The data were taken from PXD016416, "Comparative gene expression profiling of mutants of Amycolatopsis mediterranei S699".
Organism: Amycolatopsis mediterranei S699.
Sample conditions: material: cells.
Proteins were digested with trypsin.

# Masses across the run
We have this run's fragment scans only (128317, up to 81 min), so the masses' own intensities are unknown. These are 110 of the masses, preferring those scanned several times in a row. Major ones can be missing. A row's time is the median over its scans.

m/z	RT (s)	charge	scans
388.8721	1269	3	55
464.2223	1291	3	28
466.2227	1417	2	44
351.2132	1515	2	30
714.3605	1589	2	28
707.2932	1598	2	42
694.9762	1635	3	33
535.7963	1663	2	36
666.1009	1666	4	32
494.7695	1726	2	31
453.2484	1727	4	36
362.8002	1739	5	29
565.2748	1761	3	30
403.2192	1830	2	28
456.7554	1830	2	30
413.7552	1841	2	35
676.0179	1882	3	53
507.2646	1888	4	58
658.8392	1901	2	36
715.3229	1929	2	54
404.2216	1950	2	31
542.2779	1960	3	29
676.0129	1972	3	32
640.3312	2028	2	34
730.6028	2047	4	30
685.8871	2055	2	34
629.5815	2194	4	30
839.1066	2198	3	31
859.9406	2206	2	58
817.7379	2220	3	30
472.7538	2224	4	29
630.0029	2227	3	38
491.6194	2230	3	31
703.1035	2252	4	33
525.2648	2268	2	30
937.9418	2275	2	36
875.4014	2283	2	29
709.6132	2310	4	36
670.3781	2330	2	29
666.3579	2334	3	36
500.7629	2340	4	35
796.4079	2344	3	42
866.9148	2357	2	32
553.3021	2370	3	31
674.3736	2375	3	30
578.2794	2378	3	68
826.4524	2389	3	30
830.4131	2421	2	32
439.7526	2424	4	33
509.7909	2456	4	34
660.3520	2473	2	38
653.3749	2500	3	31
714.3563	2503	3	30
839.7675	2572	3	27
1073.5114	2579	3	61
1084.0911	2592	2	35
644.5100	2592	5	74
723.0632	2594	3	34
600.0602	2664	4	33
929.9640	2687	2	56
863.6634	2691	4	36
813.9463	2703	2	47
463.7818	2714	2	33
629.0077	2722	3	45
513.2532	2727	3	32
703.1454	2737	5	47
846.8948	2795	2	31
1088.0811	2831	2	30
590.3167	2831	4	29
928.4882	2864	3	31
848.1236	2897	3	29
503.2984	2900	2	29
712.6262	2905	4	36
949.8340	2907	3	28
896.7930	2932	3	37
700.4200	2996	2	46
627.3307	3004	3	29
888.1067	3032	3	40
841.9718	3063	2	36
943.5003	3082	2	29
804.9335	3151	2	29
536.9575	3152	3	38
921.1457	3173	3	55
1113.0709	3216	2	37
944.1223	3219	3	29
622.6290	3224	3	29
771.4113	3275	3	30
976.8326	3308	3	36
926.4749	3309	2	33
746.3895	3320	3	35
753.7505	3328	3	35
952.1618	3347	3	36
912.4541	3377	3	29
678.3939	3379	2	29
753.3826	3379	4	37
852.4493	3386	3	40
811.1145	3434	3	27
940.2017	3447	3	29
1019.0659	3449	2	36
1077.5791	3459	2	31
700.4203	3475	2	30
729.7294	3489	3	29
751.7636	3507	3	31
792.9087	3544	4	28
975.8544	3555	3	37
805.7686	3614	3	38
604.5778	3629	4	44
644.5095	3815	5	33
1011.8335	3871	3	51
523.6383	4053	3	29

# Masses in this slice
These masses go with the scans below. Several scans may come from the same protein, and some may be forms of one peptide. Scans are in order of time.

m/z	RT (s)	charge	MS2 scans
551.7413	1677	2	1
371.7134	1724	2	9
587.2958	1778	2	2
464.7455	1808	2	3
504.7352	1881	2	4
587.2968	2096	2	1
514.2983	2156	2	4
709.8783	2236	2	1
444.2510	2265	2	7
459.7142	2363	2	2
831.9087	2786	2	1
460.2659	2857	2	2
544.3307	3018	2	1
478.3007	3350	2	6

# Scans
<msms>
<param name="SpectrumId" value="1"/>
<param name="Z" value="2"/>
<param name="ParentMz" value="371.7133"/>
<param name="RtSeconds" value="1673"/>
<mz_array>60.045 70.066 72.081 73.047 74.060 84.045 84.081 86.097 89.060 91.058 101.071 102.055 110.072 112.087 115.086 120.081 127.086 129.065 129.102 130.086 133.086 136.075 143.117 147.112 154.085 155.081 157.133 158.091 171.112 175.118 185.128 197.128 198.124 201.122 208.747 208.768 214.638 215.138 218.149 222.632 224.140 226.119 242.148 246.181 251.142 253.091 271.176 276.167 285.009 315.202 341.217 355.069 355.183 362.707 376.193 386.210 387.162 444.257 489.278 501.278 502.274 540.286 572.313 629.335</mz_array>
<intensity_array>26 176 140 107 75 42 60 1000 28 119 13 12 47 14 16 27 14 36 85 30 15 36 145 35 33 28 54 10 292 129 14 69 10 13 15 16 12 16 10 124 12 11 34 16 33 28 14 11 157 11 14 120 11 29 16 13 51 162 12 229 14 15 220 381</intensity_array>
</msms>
Ranked matches:
1) LGAGPATR	firm
Identified fragments: y1 = 175.118, y2 = 276.167, y4 = 444.257, y4^2 = 222.632, y5 = 501.278, y5^2 = 251.142, y6 = 572.313, y7 = 629.335, b2 = 171.112, b3 = 242.148, y1-NH3 = 158.091, b3-H2O = 224.140, a2 = 143.117, p-H2O^2 = 362.707, internal GA-CO = 101.071, internal GP-CO = 127.086, internal GA = 129.065, internal GP = 155.081, internal AGP = 226.119, Imm-P = 70.066, Imm-T = 74.060, Imm-L/I = 86.097, Imm-R-NH3 = 112.087

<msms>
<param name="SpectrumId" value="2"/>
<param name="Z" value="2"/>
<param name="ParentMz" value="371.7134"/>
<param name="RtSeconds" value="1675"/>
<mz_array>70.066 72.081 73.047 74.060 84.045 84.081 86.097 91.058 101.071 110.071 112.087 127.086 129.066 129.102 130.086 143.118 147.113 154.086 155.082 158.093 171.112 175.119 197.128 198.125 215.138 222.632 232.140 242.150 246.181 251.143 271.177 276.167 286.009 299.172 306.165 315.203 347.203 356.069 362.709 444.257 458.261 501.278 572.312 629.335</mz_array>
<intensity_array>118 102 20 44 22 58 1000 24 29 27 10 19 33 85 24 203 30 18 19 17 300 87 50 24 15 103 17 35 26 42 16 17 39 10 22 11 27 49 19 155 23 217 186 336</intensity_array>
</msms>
Same precursor as scan 1 and at about the same time. The peaks in common include that scan's y1, y2, y4, y4^2, y5, y5^2, y6 and y7.
Ranked matches:
1) LGAGPATR	firm
Identified fragments: y1 = 175.119, y2 = 276.167, y3 = 347.203, y4 = 444.257, y4^2 = 222.632, y5 = 501.278, y5^2 = 251.143, y6 = 572.312, y7 = 629.335, b2 = 171.112, b3 = 242.150, b4 = 299.172, y1-NH3 = 158.093, y7-H2O^2 = 306.165, a2 = 143.118, a4 = 271.177, p-H2O^2 = 362.709, internal GA-CO = 101.071, internal GP-CO = 127.086, internal GA = 129.066, internal GP = 155.082, Imm-P = 70.066, Imm-T = 74.060, Imm-L/I = 86.097, Imm-R-NH3 = 112.087

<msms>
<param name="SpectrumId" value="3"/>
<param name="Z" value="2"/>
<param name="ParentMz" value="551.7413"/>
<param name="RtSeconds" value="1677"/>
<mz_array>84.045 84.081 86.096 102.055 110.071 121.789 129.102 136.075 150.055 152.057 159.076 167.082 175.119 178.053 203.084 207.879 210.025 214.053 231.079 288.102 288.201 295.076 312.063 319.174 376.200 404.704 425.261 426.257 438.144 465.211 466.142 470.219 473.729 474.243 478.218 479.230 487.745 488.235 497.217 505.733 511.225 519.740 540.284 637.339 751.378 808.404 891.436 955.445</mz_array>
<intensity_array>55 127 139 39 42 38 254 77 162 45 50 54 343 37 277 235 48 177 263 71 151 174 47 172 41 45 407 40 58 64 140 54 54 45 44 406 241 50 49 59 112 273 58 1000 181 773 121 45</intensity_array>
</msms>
Ranked matches:
1) M[Oxidation]M[Oxidation]GNPDHLR	firm
Identified fragments: y1 = 175.119, y2 = 288.201, y3 = 425.261, y4 = 540.284, y5 = 637.339, y5^2 = 319.174, y6 = 751.378, y6^2 = 376.200, y7 = 808.404, y7^2 = 404.704, y8 = 955.445, y8^2 = 478.218, b2 = 295.076, b4 = 466.142, y8-CH4SO = 891.436, b2-CH4SO = 231.079, b3-CH4SO = 288.102, a4 = 438.144, p-CH4SO^2 = 519.740, Imm-L/I = 86.096, Imm-H = 110.071

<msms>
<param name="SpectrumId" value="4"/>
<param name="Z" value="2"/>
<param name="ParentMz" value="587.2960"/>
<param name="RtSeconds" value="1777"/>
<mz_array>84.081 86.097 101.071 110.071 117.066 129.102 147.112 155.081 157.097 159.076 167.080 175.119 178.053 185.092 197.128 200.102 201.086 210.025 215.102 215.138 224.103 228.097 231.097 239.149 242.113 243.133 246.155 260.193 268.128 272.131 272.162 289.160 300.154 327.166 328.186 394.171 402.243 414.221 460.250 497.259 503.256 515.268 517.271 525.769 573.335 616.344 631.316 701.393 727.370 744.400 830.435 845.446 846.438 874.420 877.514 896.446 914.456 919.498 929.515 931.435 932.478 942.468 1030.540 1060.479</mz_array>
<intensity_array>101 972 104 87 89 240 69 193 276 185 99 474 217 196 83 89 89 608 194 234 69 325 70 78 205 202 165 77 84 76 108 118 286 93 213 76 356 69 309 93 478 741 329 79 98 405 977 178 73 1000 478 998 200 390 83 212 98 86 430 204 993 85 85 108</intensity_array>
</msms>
Ranked matches:
1) SGPSTLNDINR	firm
Identified fragments: y1 = 175.119, y2 = 289.160, y3 = 402.243, y4 = 517.271, y5 = 631.316, y6 = 744.400, y7 = 845.446, y8 = 932.478, y9^2 = 515.268, b3 = 242.113, y6-NH3 = 727.370, y7-H2O^2 = 414.221, b3-H2O = 224.103, a2 = 117.066, internal GP = 155.081, internal PS-CO = 157.097, internal PS-H2O = 167.080, internal PS = 185.092, internal TL-H2O = 197.128, internal TL = 215.138, Imm-L/I = 86.097

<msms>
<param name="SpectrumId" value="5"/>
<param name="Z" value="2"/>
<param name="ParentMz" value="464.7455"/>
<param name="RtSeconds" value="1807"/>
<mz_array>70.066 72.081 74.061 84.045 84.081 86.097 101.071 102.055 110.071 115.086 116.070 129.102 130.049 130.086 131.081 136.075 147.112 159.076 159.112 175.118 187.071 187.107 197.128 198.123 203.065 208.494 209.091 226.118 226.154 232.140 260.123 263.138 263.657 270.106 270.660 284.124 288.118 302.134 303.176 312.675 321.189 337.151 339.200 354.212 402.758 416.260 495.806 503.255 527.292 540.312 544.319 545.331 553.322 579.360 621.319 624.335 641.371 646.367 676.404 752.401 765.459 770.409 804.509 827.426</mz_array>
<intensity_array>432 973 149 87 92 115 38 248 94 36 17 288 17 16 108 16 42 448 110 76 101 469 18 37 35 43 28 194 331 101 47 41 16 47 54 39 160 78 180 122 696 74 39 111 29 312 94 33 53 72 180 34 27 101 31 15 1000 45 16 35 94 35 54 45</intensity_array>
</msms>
Ranked matches:
1) TGEPQLAGR	firm
Identified fragments: y1 = 175.118, y2 = 232.140, y3 = 303.176, y4 = 416.260, y5 = 544.319, y6 = 641.371, y6^2 = 321.189, y7 = 770.409, y8 = 827.426, b2 = 159.076, b3 = 288.118, y5-NH3 = 527.292, y6-NH3^2 = 312.675, y7-H2O = 752.401, b3-H2O = 270.106, a1 = 74.061, a2 = 131.081, a3 = 260.123, internal GE = 187.071, internal PQ-CO = 198.123, internal PQ = 226.118, internal GEP = 284.124, internal PQL = 339.200, Imm-P = 70.066, Imm-E-H2O = 84.045, Imm-L/I = 86.097, Imm-Q = 101.071, Imm-E = 102.055

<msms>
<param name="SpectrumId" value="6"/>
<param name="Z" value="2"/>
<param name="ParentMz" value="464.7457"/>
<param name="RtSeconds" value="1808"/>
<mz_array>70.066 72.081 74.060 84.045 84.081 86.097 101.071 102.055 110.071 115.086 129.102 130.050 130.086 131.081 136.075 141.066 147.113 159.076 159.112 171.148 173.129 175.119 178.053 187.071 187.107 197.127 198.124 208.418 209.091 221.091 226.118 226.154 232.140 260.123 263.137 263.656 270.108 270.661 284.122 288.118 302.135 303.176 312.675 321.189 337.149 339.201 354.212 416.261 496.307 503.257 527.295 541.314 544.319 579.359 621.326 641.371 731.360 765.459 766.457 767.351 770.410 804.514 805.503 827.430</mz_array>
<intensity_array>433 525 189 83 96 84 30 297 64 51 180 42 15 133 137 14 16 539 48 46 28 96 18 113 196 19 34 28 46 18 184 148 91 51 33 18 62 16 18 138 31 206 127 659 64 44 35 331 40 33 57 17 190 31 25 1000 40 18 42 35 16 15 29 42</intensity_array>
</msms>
Same precursor as scan 5 and at about the same time. Shared peaks include scan 5's y2, y3, y4, y5, y6, y6^2, y7 and y8.
Ranked matches:
1) TGEPQLAGR	firm
Identified fragments: y1 = 175.119, y2 = 232.140, y3 = 303.176, y4 = 416.261, y5 = 544.319, y6 = 641.371, y6^2 = 321.189, y7 = 770.410, y8 = 827.430, b2 = 159.076, b3 = 288.118, y5-NH3 = 527.295, y6-NH3^2 = 312.675, b2-H2O = 141.066, b3-H2O = 270.108, a1 = 74.060, a2 = 131.081, a3 = 260.123, internal GE = 187.071, internal PQ-CO = 198.124, internal PQ = 226.118, internal GEP = 284.122, internal PQL = 339.201, Imm-P = 70.066, Imm-E-H2O = 84.045, Imm-L/I = 86.097, Imm-Q = 101.071, Imm-E = 102.055

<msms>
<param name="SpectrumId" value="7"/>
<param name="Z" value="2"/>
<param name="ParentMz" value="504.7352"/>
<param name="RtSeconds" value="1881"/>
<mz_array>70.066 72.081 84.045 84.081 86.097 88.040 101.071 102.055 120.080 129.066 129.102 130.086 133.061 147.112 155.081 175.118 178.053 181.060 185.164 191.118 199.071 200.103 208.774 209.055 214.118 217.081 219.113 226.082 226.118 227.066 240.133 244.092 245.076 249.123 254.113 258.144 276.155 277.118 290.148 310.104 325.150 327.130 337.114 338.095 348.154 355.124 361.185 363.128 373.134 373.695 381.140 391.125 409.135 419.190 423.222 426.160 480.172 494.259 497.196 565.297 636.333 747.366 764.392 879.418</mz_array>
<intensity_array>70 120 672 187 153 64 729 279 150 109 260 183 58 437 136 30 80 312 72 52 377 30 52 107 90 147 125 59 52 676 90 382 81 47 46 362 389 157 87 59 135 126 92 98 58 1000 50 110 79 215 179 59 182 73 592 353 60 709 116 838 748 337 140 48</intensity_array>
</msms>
Ranked matches:
1) EDQAAAFEK	firm
Identified fragments: y1 = 147.112, y2 = 276.155, y3 = 423.222, y4 = 494.259, y5 = 565.297, y6 = 636.333, y7 = 764.392, y8 = 879.418, b2 = 245.076, b3 = 373.134, y1-H2O = 129.102, y1-NH3 = 130.086, y2-H2O = 258.144, y7-NH3 = 747.366, y7-H2O^2 = 373.695, b2-H2O = 227.066, b3-H2O = 355.124, b4-H2O = 426.160, b5-H2O = 497.196, a1 = 102.055, a2 = 217.081, internal AF-CO = 191.118, internal QA = 200.103, internal AAA = 214.118, internal AF = 219.113, internal DQ = 244.092, internal FE-CO = 249.123, internal FE = 277.118, internal AAF = 290.148, internal AFE = 348.154, internal AAAF = 361.185, internal AAFE = 419.190, Imm-E-H2O = 84.045, Imm-K-NH3 = 84.081, Imm-D = 88.040, Imm-Q = 101.071, Imm-F = 120.080

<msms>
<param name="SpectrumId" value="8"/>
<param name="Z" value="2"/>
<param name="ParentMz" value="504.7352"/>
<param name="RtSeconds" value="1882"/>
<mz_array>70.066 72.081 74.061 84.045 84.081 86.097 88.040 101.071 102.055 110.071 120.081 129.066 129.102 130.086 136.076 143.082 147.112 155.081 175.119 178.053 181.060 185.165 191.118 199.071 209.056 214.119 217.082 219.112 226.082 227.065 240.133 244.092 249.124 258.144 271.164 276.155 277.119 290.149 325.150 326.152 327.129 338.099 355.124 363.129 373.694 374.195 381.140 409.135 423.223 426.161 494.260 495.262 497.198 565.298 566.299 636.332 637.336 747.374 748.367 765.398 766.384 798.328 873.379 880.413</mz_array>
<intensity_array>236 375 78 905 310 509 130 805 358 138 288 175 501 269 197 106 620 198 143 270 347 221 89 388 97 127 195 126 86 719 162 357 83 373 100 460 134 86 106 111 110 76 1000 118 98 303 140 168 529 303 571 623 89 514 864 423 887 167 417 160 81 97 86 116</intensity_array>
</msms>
Same precursor as scan 7 and at about the same time. Shared peaks include scan 7's y1, y2, y3, y4, y5 and y6.
Ranked matches:
1) EDQAAAFEK	firm
Identified fragments: y1 = 147.112, y2 = 276.155, y3 = 423.223, y4 = 494.260, y5 = 565.298, y6 = 636.332, y1-H2O = 129.102, y1-NH3 = 130.086, y2-H2O = 258.144, y7-H2O^2 = 373.694, b2-H2O = 227.065, b3-H2O = 355.124, b4-H2O = 426.161, b5-H2O = 497.198, a1 = 102.055, a2 = 217.082, internal AAA = 214.119, internal AAF = 290.149, Imm-E-H2O = 84.045, Imm-K-NH3 = 84.081, Imm-D = 88.040, Imm-Q = 101.071, Imm-F = 120.081

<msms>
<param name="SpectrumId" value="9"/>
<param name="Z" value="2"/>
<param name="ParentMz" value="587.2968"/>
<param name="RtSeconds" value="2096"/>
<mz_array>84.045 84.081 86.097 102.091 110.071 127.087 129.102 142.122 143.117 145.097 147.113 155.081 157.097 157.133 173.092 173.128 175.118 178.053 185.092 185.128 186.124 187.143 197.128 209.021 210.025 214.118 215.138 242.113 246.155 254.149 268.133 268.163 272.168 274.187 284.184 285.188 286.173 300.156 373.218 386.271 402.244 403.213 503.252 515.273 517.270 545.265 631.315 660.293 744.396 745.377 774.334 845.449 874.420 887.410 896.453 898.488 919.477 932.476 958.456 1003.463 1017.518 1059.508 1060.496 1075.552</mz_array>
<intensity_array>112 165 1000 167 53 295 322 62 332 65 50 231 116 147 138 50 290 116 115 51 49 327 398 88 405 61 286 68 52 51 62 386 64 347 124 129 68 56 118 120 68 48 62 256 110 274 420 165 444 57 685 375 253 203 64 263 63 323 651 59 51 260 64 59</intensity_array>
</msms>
The same precursor as scan 4, but 5 min later. Shared peaks include scan 4's y1, y3, y4, y5, y6, y7, y8 and y9^2.
Ranked matches:
1) SGPSTLNDINR	firm
Identified fragments: y1 = 175.118, y3 = 402.244, y4 = 517.270, y5 = 631.315, y6 = 744.396, y7 = 845.449, y8 = 932.476, y9^2 = 515.273, b3 = 242.113, a3 = 214.118, Imm-L/I = 86.097

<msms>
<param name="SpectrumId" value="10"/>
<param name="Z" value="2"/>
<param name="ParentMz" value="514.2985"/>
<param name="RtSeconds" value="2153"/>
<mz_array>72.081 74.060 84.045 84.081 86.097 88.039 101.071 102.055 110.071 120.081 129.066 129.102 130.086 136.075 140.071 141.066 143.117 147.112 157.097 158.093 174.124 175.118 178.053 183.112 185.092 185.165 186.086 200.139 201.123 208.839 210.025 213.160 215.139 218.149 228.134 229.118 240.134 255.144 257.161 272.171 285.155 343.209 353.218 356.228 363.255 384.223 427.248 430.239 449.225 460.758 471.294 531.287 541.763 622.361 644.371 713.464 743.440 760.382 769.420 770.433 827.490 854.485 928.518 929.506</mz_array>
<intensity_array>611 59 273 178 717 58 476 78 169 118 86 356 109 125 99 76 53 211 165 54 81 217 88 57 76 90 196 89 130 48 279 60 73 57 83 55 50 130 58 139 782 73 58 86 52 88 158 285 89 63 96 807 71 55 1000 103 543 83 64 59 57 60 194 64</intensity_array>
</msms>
Ranked matches:
1) VGQVLTSAPR	firm
Identified fragments: y1 = 175.118, y2 = 272.171, y3 = 343.209, y4 = 430.239, y5 = 531.287, y6 = 644.371, y7 = 743.440, y9 = 928.518, b2 = 157.097, b3 = 285.155, b4 = 384.223, y1-NH3 = 158.093, y2-NH3 = 255.144, y8-H2O^2 = 427.248, a2 = 129.102, a3 = 257.161, a4 = 356.228, internal VL-CO = 185.165, internal GQ = 186.086, internal QV-CO = 200.139, internal VL = 213.160, internal LT = 215.139, internal QV = 228.134, Imm-V = 72.081, Imm-T = 74.060, Imm-Q-NH3 = 84.045, Imm-L/I = 86.097, Imm-Q = 101.071

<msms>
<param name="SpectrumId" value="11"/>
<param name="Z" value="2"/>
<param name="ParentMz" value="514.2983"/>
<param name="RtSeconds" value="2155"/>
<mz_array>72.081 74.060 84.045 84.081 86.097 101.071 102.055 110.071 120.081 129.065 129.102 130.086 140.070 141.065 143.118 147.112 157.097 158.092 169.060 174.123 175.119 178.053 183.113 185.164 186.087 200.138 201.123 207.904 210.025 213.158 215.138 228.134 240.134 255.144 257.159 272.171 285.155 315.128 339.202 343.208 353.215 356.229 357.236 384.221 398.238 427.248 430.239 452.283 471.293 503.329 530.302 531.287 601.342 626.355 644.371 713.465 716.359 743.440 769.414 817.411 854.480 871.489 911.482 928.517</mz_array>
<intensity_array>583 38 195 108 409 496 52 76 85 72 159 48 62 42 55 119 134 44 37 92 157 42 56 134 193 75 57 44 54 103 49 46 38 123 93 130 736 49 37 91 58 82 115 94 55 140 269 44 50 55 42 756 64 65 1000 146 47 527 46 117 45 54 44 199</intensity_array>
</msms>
Same precursor as scan 10 and at about the same time. The peaks in common include that scan's y1, y2, y3, y4, y5, y6, y7 and y9.
Ranked matches:
1) VGQVLTSAPR	firm
Identified fragments: y1 = 175.119, y2 = 272.171, y3 = 343.208, y4 = 430.239, y5 = 531.287, y6 = 644.371, y7 = 743.440, y8 = 871.489, y9 = 928.517, b2 = 157.097, b3 = 285.155, b4 = 384.221, y1-NH3 = 158.092, y2-NH3 = 255.144, y6-H2O = 626.355, y8-H2O^2 = 427.248, a2 = 129.102, a3 = 257.159, a4 = 356.229, internal VL-CO = 185.164, internal GQ = 186.087, internal QV-CO = 200.138, internal VL = 213.158, internal LT = 215.138, internal QV = 228.134, internal GQVL = 398.238, Imm-V = 72.081, Imm-T = 74.060, Imm-Q-NH3 = 84.045, Imm-L/I = 86.097, Imm-Q = 101.071

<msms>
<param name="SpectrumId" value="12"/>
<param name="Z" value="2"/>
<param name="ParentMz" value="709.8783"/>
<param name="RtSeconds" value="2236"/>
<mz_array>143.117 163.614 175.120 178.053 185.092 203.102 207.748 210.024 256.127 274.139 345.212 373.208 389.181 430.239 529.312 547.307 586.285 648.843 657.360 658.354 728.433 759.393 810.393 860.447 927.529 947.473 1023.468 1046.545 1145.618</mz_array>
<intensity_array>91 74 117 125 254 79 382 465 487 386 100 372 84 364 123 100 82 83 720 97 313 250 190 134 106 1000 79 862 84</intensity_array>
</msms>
Ranked matches:
1) TTAVVSTTEVPTGR	firm
Identified fragments: y1 = 175.120, y4 = 430.239, y5 = 529.312, y6 = 658.354, y7 = 759.393, y8 = 860.447, y9 = 947.473, y10 = 1046.545, y11 = 1145.618, b2 = 203.102, b3 = 274.139, b4 = 373.208, b2-H2O = 185.092, b3-H2O = 256.127, a4 = 345.212

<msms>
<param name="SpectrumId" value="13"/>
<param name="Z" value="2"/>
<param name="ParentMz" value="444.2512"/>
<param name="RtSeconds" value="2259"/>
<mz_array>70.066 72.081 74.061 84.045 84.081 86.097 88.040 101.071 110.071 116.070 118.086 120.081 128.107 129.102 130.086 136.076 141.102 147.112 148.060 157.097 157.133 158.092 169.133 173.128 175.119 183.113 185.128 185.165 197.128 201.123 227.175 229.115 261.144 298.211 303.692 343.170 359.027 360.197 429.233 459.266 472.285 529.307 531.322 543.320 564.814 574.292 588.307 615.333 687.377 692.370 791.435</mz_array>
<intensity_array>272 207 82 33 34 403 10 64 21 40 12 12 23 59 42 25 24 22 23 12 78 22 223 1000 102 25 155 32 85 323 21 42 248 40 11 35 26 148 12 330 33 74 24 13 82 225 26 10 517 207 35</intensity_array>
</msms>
Ranked matches:
1) TVLDVGGAR	firm
Identified fragments: y1 = 175.119, y4 = 360.197, y5 = 459.266, y6 = 574.292, y7 = 687.377, b2 = 201.123, b4 = 429.233, y1-NH3 = 158.092, y4-NH3 = 343.170, b2-H2O = 183.113, a1 = 74.061, a2 = 173.128, internal VG-CO = 129.102, internal VG = 157.097, internal LD = 229.115, Imm-V = 72.081, Imm-L/I = 86.097, Imm-D = 88.040

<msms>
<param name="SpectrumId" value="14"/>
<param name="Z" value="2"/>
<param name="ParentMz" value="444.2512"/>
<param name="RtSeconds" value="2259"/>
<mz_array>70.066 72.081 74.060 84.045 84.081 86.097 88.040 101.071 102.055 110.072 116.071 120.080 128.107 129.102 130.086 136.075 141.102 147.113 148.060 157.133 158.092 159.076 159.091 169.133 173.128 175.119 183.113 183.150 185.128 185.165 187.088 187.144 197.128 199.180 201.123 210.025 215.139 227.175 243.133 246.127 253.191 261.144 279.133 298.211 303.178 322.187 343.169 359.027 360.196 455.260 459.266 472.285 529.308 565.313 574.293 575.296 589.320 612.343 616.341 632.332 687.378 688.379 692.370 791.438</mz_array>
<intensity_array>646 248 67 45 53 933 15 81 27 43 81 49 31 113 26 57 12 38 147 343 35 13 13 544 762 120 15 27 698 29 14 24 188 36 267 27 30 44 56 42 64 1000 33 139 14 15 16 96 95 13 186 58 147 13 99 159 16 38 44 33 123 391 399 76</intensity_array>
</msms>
The same precursor as scan 13 and at about the same time. Recurring here: that scan's b2, y1, y4, y5, y6 and y7.
Ranked matches:
1) TVLDVGGAR	firm
Identified fragments: y1 = 175.119, y3 = 303.178, y4 = 360.196, y5 = 459.266, y6 = 574.293, y7 = 687.378, b2 = 201.123, y1-NH3 = 158.092, y4-NH3 = 343.169, y6-NH3^2 = 279.133, b2-H2O = 183.113, a1 = 74.060, a2 = 173.128, Imm-V = 72.081, Imm-L/I = 86.097, Imm-D = 88.040

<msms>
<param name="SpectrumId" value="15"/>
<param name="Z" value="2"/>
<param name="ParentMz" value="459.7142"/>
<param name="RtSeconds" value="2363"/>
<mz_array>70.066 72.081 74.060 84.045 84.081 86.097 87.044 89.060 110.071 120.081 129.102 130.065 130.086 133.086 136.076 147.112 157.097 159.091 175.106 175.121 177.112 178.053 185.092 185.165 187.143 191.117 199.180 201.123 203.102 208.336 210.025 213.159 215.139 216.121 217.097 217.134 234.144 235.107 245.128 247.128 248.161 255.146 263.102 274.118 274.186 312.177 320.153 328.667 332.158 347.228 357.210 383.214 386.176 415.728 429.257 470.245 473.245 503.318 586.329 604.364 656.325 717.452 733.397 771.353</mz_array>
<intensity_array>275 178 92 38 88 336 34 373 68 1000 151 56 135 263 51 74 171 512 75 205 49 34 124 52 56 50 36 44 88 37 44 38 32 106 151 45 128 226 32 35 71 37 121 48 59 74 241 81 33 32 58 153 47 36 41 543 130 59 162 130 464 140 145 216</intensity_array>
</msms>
Ranked matches:
1) FDWSAHR	firm
Identified fragments: y1 = 175.121, y2 = 312.177, y3 = 383.214, y4 = 470.245, y5 = 656.325, y5^2 = 328.667, y6 = 771.353, y6^2 = 386.176, b2 = 263.102, y5-NH3^2 = 320.153, a2 = 235.107, internal WS = 274.118, Imm-H = 110.071, Imm-F = 120.081, Imm-W = 159.091

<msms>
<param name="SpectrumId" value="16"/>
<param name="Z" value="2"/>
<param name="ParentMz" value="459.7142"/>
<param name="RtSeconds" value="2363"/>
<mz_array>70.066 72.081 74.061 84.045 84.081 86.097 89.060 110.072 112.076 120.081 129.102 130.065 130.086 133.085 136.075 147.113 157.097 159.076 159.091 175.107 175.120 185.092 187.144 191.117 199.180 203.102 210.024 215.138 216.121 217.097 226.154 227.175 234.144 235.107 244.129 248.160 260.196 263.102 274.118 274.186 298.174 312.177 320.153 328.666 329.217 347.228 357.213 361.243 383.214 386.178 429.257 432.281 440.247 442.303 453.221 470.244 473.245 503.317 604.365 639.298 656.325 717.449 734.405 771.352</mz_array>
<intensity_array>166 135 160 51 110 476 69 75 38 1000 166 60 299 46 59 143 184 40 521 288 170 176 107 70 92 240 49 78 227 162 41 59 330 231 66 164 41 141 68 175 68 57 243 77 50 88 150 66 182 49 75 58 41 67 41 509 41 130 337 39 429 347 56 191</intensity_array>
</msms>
The same precursor as scan 15 and at about the same time. The peaks in common include that scan's y1, y2, y3, y4, y5, y5^2, y6 and y6^2.
Ranked matches:
1) FDWSAHR	firm
Identified fragments: y1 = 175.120, y2 = 312.177, y3 = 383.214, y4 = 470.244, y5 = 656.325, y5^2 = 328.666, y6 = 771.352, y6^2 = 386.178, b2 = 263.102, y4-NH3 = 453.221, y5-NH3 = 639.298, y5-NH3^2 = 320.153, a2 = 235.107, Imm-H = 110.072, Imm-F = 120.081, Imm-W = 159.091

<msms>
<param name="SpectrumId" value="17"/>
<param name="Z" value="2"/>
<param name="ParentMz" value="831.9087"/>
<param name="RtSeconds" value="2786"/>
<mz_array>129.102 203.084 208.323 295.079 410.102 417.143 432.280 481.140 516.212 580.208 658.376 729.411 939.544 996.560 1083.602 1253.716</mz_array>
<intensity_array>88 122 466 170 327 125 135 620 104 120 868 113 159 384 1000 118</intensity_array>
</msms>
Ranked matches:
1) M[Oxidation]M[Oxidation]DAVSGPLAPELATK	firm
Identified fragments: y4 = 432.280, y6 = 658.376, y7 = 729.411, y9 = 939.544, y10 = 996.560, y11 = 1083.602, y13 = 1253.716, b2 = 295.079, b3 = 410.102, b4 = 481.140, b5 = 580.208, y1-H2O = 129.102, b4-CH4SO = 417.143, b5-CH4SO = 516.212

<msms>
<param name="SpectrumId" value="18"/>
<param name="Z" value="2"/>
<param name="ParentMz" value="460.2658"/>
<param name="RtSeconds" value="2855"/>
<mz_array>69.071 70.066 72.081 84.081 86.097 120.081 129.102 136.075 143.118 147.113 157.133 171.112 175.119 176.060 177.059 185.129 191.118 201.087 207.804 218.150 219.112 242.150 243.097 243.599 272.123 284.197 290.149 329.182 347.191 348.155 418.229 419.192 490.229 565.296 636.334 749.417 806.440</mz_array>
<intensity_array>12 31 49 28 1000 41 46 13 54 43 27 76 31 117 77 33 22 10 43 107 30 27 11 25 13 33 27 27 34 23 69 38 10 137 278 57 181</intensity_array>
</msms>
Ranked matches:
1) LGIAFAEAK	firm
Identified fragments: y1 = 147.113, y2 = 218.150, y3 = 347.191, y4 = 418.229, y5 = 565.296, y6 = 636.334, y7 = 749.417, y8 = 806.440, b2 = 171.112, b3 = 284.197, y1-H2O = 129.102, y3-H2O = 329.182, a2 = 143.118, internal IA-CO = 157.133, internal IA = 185.129, internal AF-CO = 191.118, internal AE = 201.087, internal AF = 219.112, internal GIA = 242.150, internal AEA = 272.123, internal AFA = 290.149, internal FAE = 348.155, internal AFAE = 419.192, Imm-K-NH3 = 84.081, Imm-L/I = 86.097, Imm-F = 120.081

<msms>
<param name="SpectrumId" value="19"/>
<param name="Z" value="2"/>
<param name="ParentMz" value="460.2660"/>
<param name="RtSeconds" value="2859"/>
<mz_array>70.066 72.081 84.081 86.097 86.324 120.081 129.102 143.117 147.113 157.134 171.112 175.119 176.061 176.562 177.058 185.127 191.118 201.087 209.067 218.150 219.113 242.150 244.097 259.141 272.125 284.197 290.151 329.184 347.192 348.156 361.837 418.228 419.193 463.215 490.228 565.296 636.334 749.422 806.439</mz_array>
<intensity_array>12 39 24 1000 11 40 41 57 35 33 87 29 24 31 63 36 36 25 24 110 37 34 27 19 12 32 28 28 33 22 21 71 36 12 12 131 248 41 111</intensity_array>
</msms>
The same precursor as scan 18 and at about the same time. Recurring here: that scan's y1, y2, y3, y4, y5, y6, y7 and y8.
Ranked matches:
1) LGIAFAEAK	firm
Identified fragments: y1 = 147.113, y2 = 218.150, y3 = 347.192, y4 = 418.228, y5 = 565.296, y6 = 636.334, y7 = 749.422, y8 = 806.439, b2 = 171.112, b3 = 284.197, y1-H2O = 129.102, y3-H2O = 329.184, a2 = 143.117, internal IA-CO = 157.134, internal IA = 185.127, internal AF-CO = 191.118, internal AE = 201.087, internal AF = 219.113, internal GIA = 242.150, internal AEA = 272.125, internal AFA = 290.151, internal FAE = 348.156, internal AFAE = 419.193, Imm-K-NH3 = 84.081, Imm-L/I = 86.097, Imm-F = 120.081

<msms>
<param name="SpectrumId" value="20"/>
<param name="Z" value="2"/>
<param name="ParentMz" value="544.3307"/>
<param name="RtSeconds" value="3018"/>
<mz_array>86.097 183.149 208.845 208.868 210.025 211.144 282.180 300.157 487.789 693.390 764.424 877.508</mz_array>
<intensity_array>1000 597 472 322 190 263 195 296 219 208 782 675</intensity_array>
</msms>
Ranked matches:
1) LPLALEYLR	firm
Identified fragments: y5 = 693.390, y6 = 764.424, y7 = 877.508, y8^2 = 487.789, b2 = 211.144, a2 = 183.149, internal PLA = 282.180, Imm-L/I = 86.097

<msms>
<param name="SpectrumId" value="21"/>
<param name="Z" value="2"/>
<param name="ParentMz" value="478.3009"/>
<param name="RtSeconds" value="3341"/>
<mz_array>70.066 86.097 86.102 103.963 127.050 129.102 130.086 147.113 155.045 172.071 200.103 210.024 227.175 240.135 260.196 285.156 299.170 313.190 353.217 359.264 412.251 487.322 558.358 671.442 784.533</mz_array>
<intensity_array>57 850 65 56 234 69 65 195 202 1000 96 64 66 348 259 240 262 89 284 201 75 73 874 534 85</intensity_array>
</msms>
Ranked matches:
1) GNLLAQVLK	firm
Identified fragments: y1 = 147.113, y2 = 260.196, y3 = 359.264, y4 = 487.322, y5 = 558.358, y6 = 671.442, y7 = 784.533, b2 = 172.071, b3 = 285.156, y1-H2O = 129.102, y1-NH3 = 130.086, b2-NH3 = 155.045, internal AQ = 200.103, internal LL = 227.175, internal AQV = 299.170, Imm-L/I = 86.097

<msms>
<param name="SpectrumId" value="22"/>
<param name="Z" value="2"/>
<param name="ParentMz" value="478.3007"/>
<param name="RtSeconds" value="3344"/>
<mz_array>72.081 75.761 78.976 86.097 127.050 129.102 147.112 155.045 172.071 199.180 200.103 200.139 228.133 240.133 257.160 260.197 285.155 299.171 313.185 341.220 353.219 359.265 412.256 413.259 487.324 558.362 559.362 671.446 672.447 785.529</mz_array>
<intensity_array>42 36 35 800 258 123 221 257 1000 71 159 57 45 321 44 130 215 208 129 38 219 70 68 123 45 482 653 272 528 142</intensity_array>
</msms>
The same precursor as scan 21 and at about the same time. Recurring here: that scan's b2, b3, y1, y2, y3, y4, y5 and y6.
Ranked matches:
1) GNLLAQVLK	firm
Identified fragments: y1 = 147.112, y2 = 260.197, y3 = 359.265, y4 = 487.324, y5 = 558.362, y6 = 671.446, b2 = 172.071, b3 = 285.155, y1-H2O = 129.102, b2-NH3 = 155.045, a3 = 257.160, internal AQ = 200.103, internal NL-CO = 200.139, internal NL = 228.133, internal AQV = 299.171, internal LAQ = 313.185, internal NLL = 341.220, internal NLLA = 412.256, Imm-V = 72.081, Imm-L/I = 86.097

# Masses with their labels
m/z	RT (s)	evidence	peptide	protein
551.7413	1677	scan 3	M[Oxidation]M[Oxidation]GNPDHLR	O-methyltransferase family protein (A0A9R0UAS4)
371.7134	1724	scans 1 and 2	LGAGPATR	O-methyltransferase family protein (A0A9R0UAS4)
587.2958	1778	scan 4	SGPSTLNDINR	O-methyltransferase family protein (A0A9R0UAS4)
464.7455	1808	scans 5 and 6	TGEPQLAGR	O-methyltransferase family protein (A0A9R0UAS4)
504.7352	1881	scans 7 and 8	EDQAAAFEK	O-methyltransferase family protein (A0A9R0UAS4)
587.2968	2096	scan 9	SGPSTLNDINR	O-methyltransferase family protein (A0A9R0UAS4)
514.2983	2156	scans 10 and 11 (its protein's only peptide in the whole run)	VGQVLTSAPR	Roadblock/LC7 family protein (A0A9R0P4V2) (rests on one peptide)
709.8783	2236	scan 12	TTAVVSTTEVPTGR	Indolepyruvate ferredoxin oxidoreductase (A0A9R0UB63)
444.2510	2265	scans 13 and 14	TVLDVGGAR	O-methyltransferase family protein (A0A9R0UAS4)
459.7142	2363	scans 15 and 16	FDWSAHR	O-methyltransferase family protein (A0A9R0UAS4)
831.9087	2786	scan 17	M[Oxidation]M[Oxidation]DAVSGPLAPELATK	O-methyltransferase family protein (A0A9R0UAS4)
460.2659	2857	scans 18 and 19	LGIAFAEAK	O-methyltransferase family protein (A0A9R0UAS4)
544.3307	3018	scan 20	LPLALEYLR	Indolepyruvate ferredoxin oxidoreductase (A0A9R0UB63)
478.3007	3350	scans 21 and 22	GNLLAQVLK	O-methyltransferase family protein (A0A9R0UAS4)

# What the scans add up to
- Scans 1, 2, 3, 4, 5, 6, 7, 8, 9, 13, 14, 15, 16, 17, 18, 19, 21 and 22: 10 peptides of O-methyltransferase family protein (RAM_27730, A0A9R0UAS4). These scans cover residues 2-21, 35-42, 118-144 and 149-189 of its 338 residues.
- Scans 12 and 20: 2 peptides of Indolepyruvate ferredoxin oxidoreductase (RAM_30055, A0A9R0UB63). These scans cover residues 247-255 and 788-801 of its 1121 residues.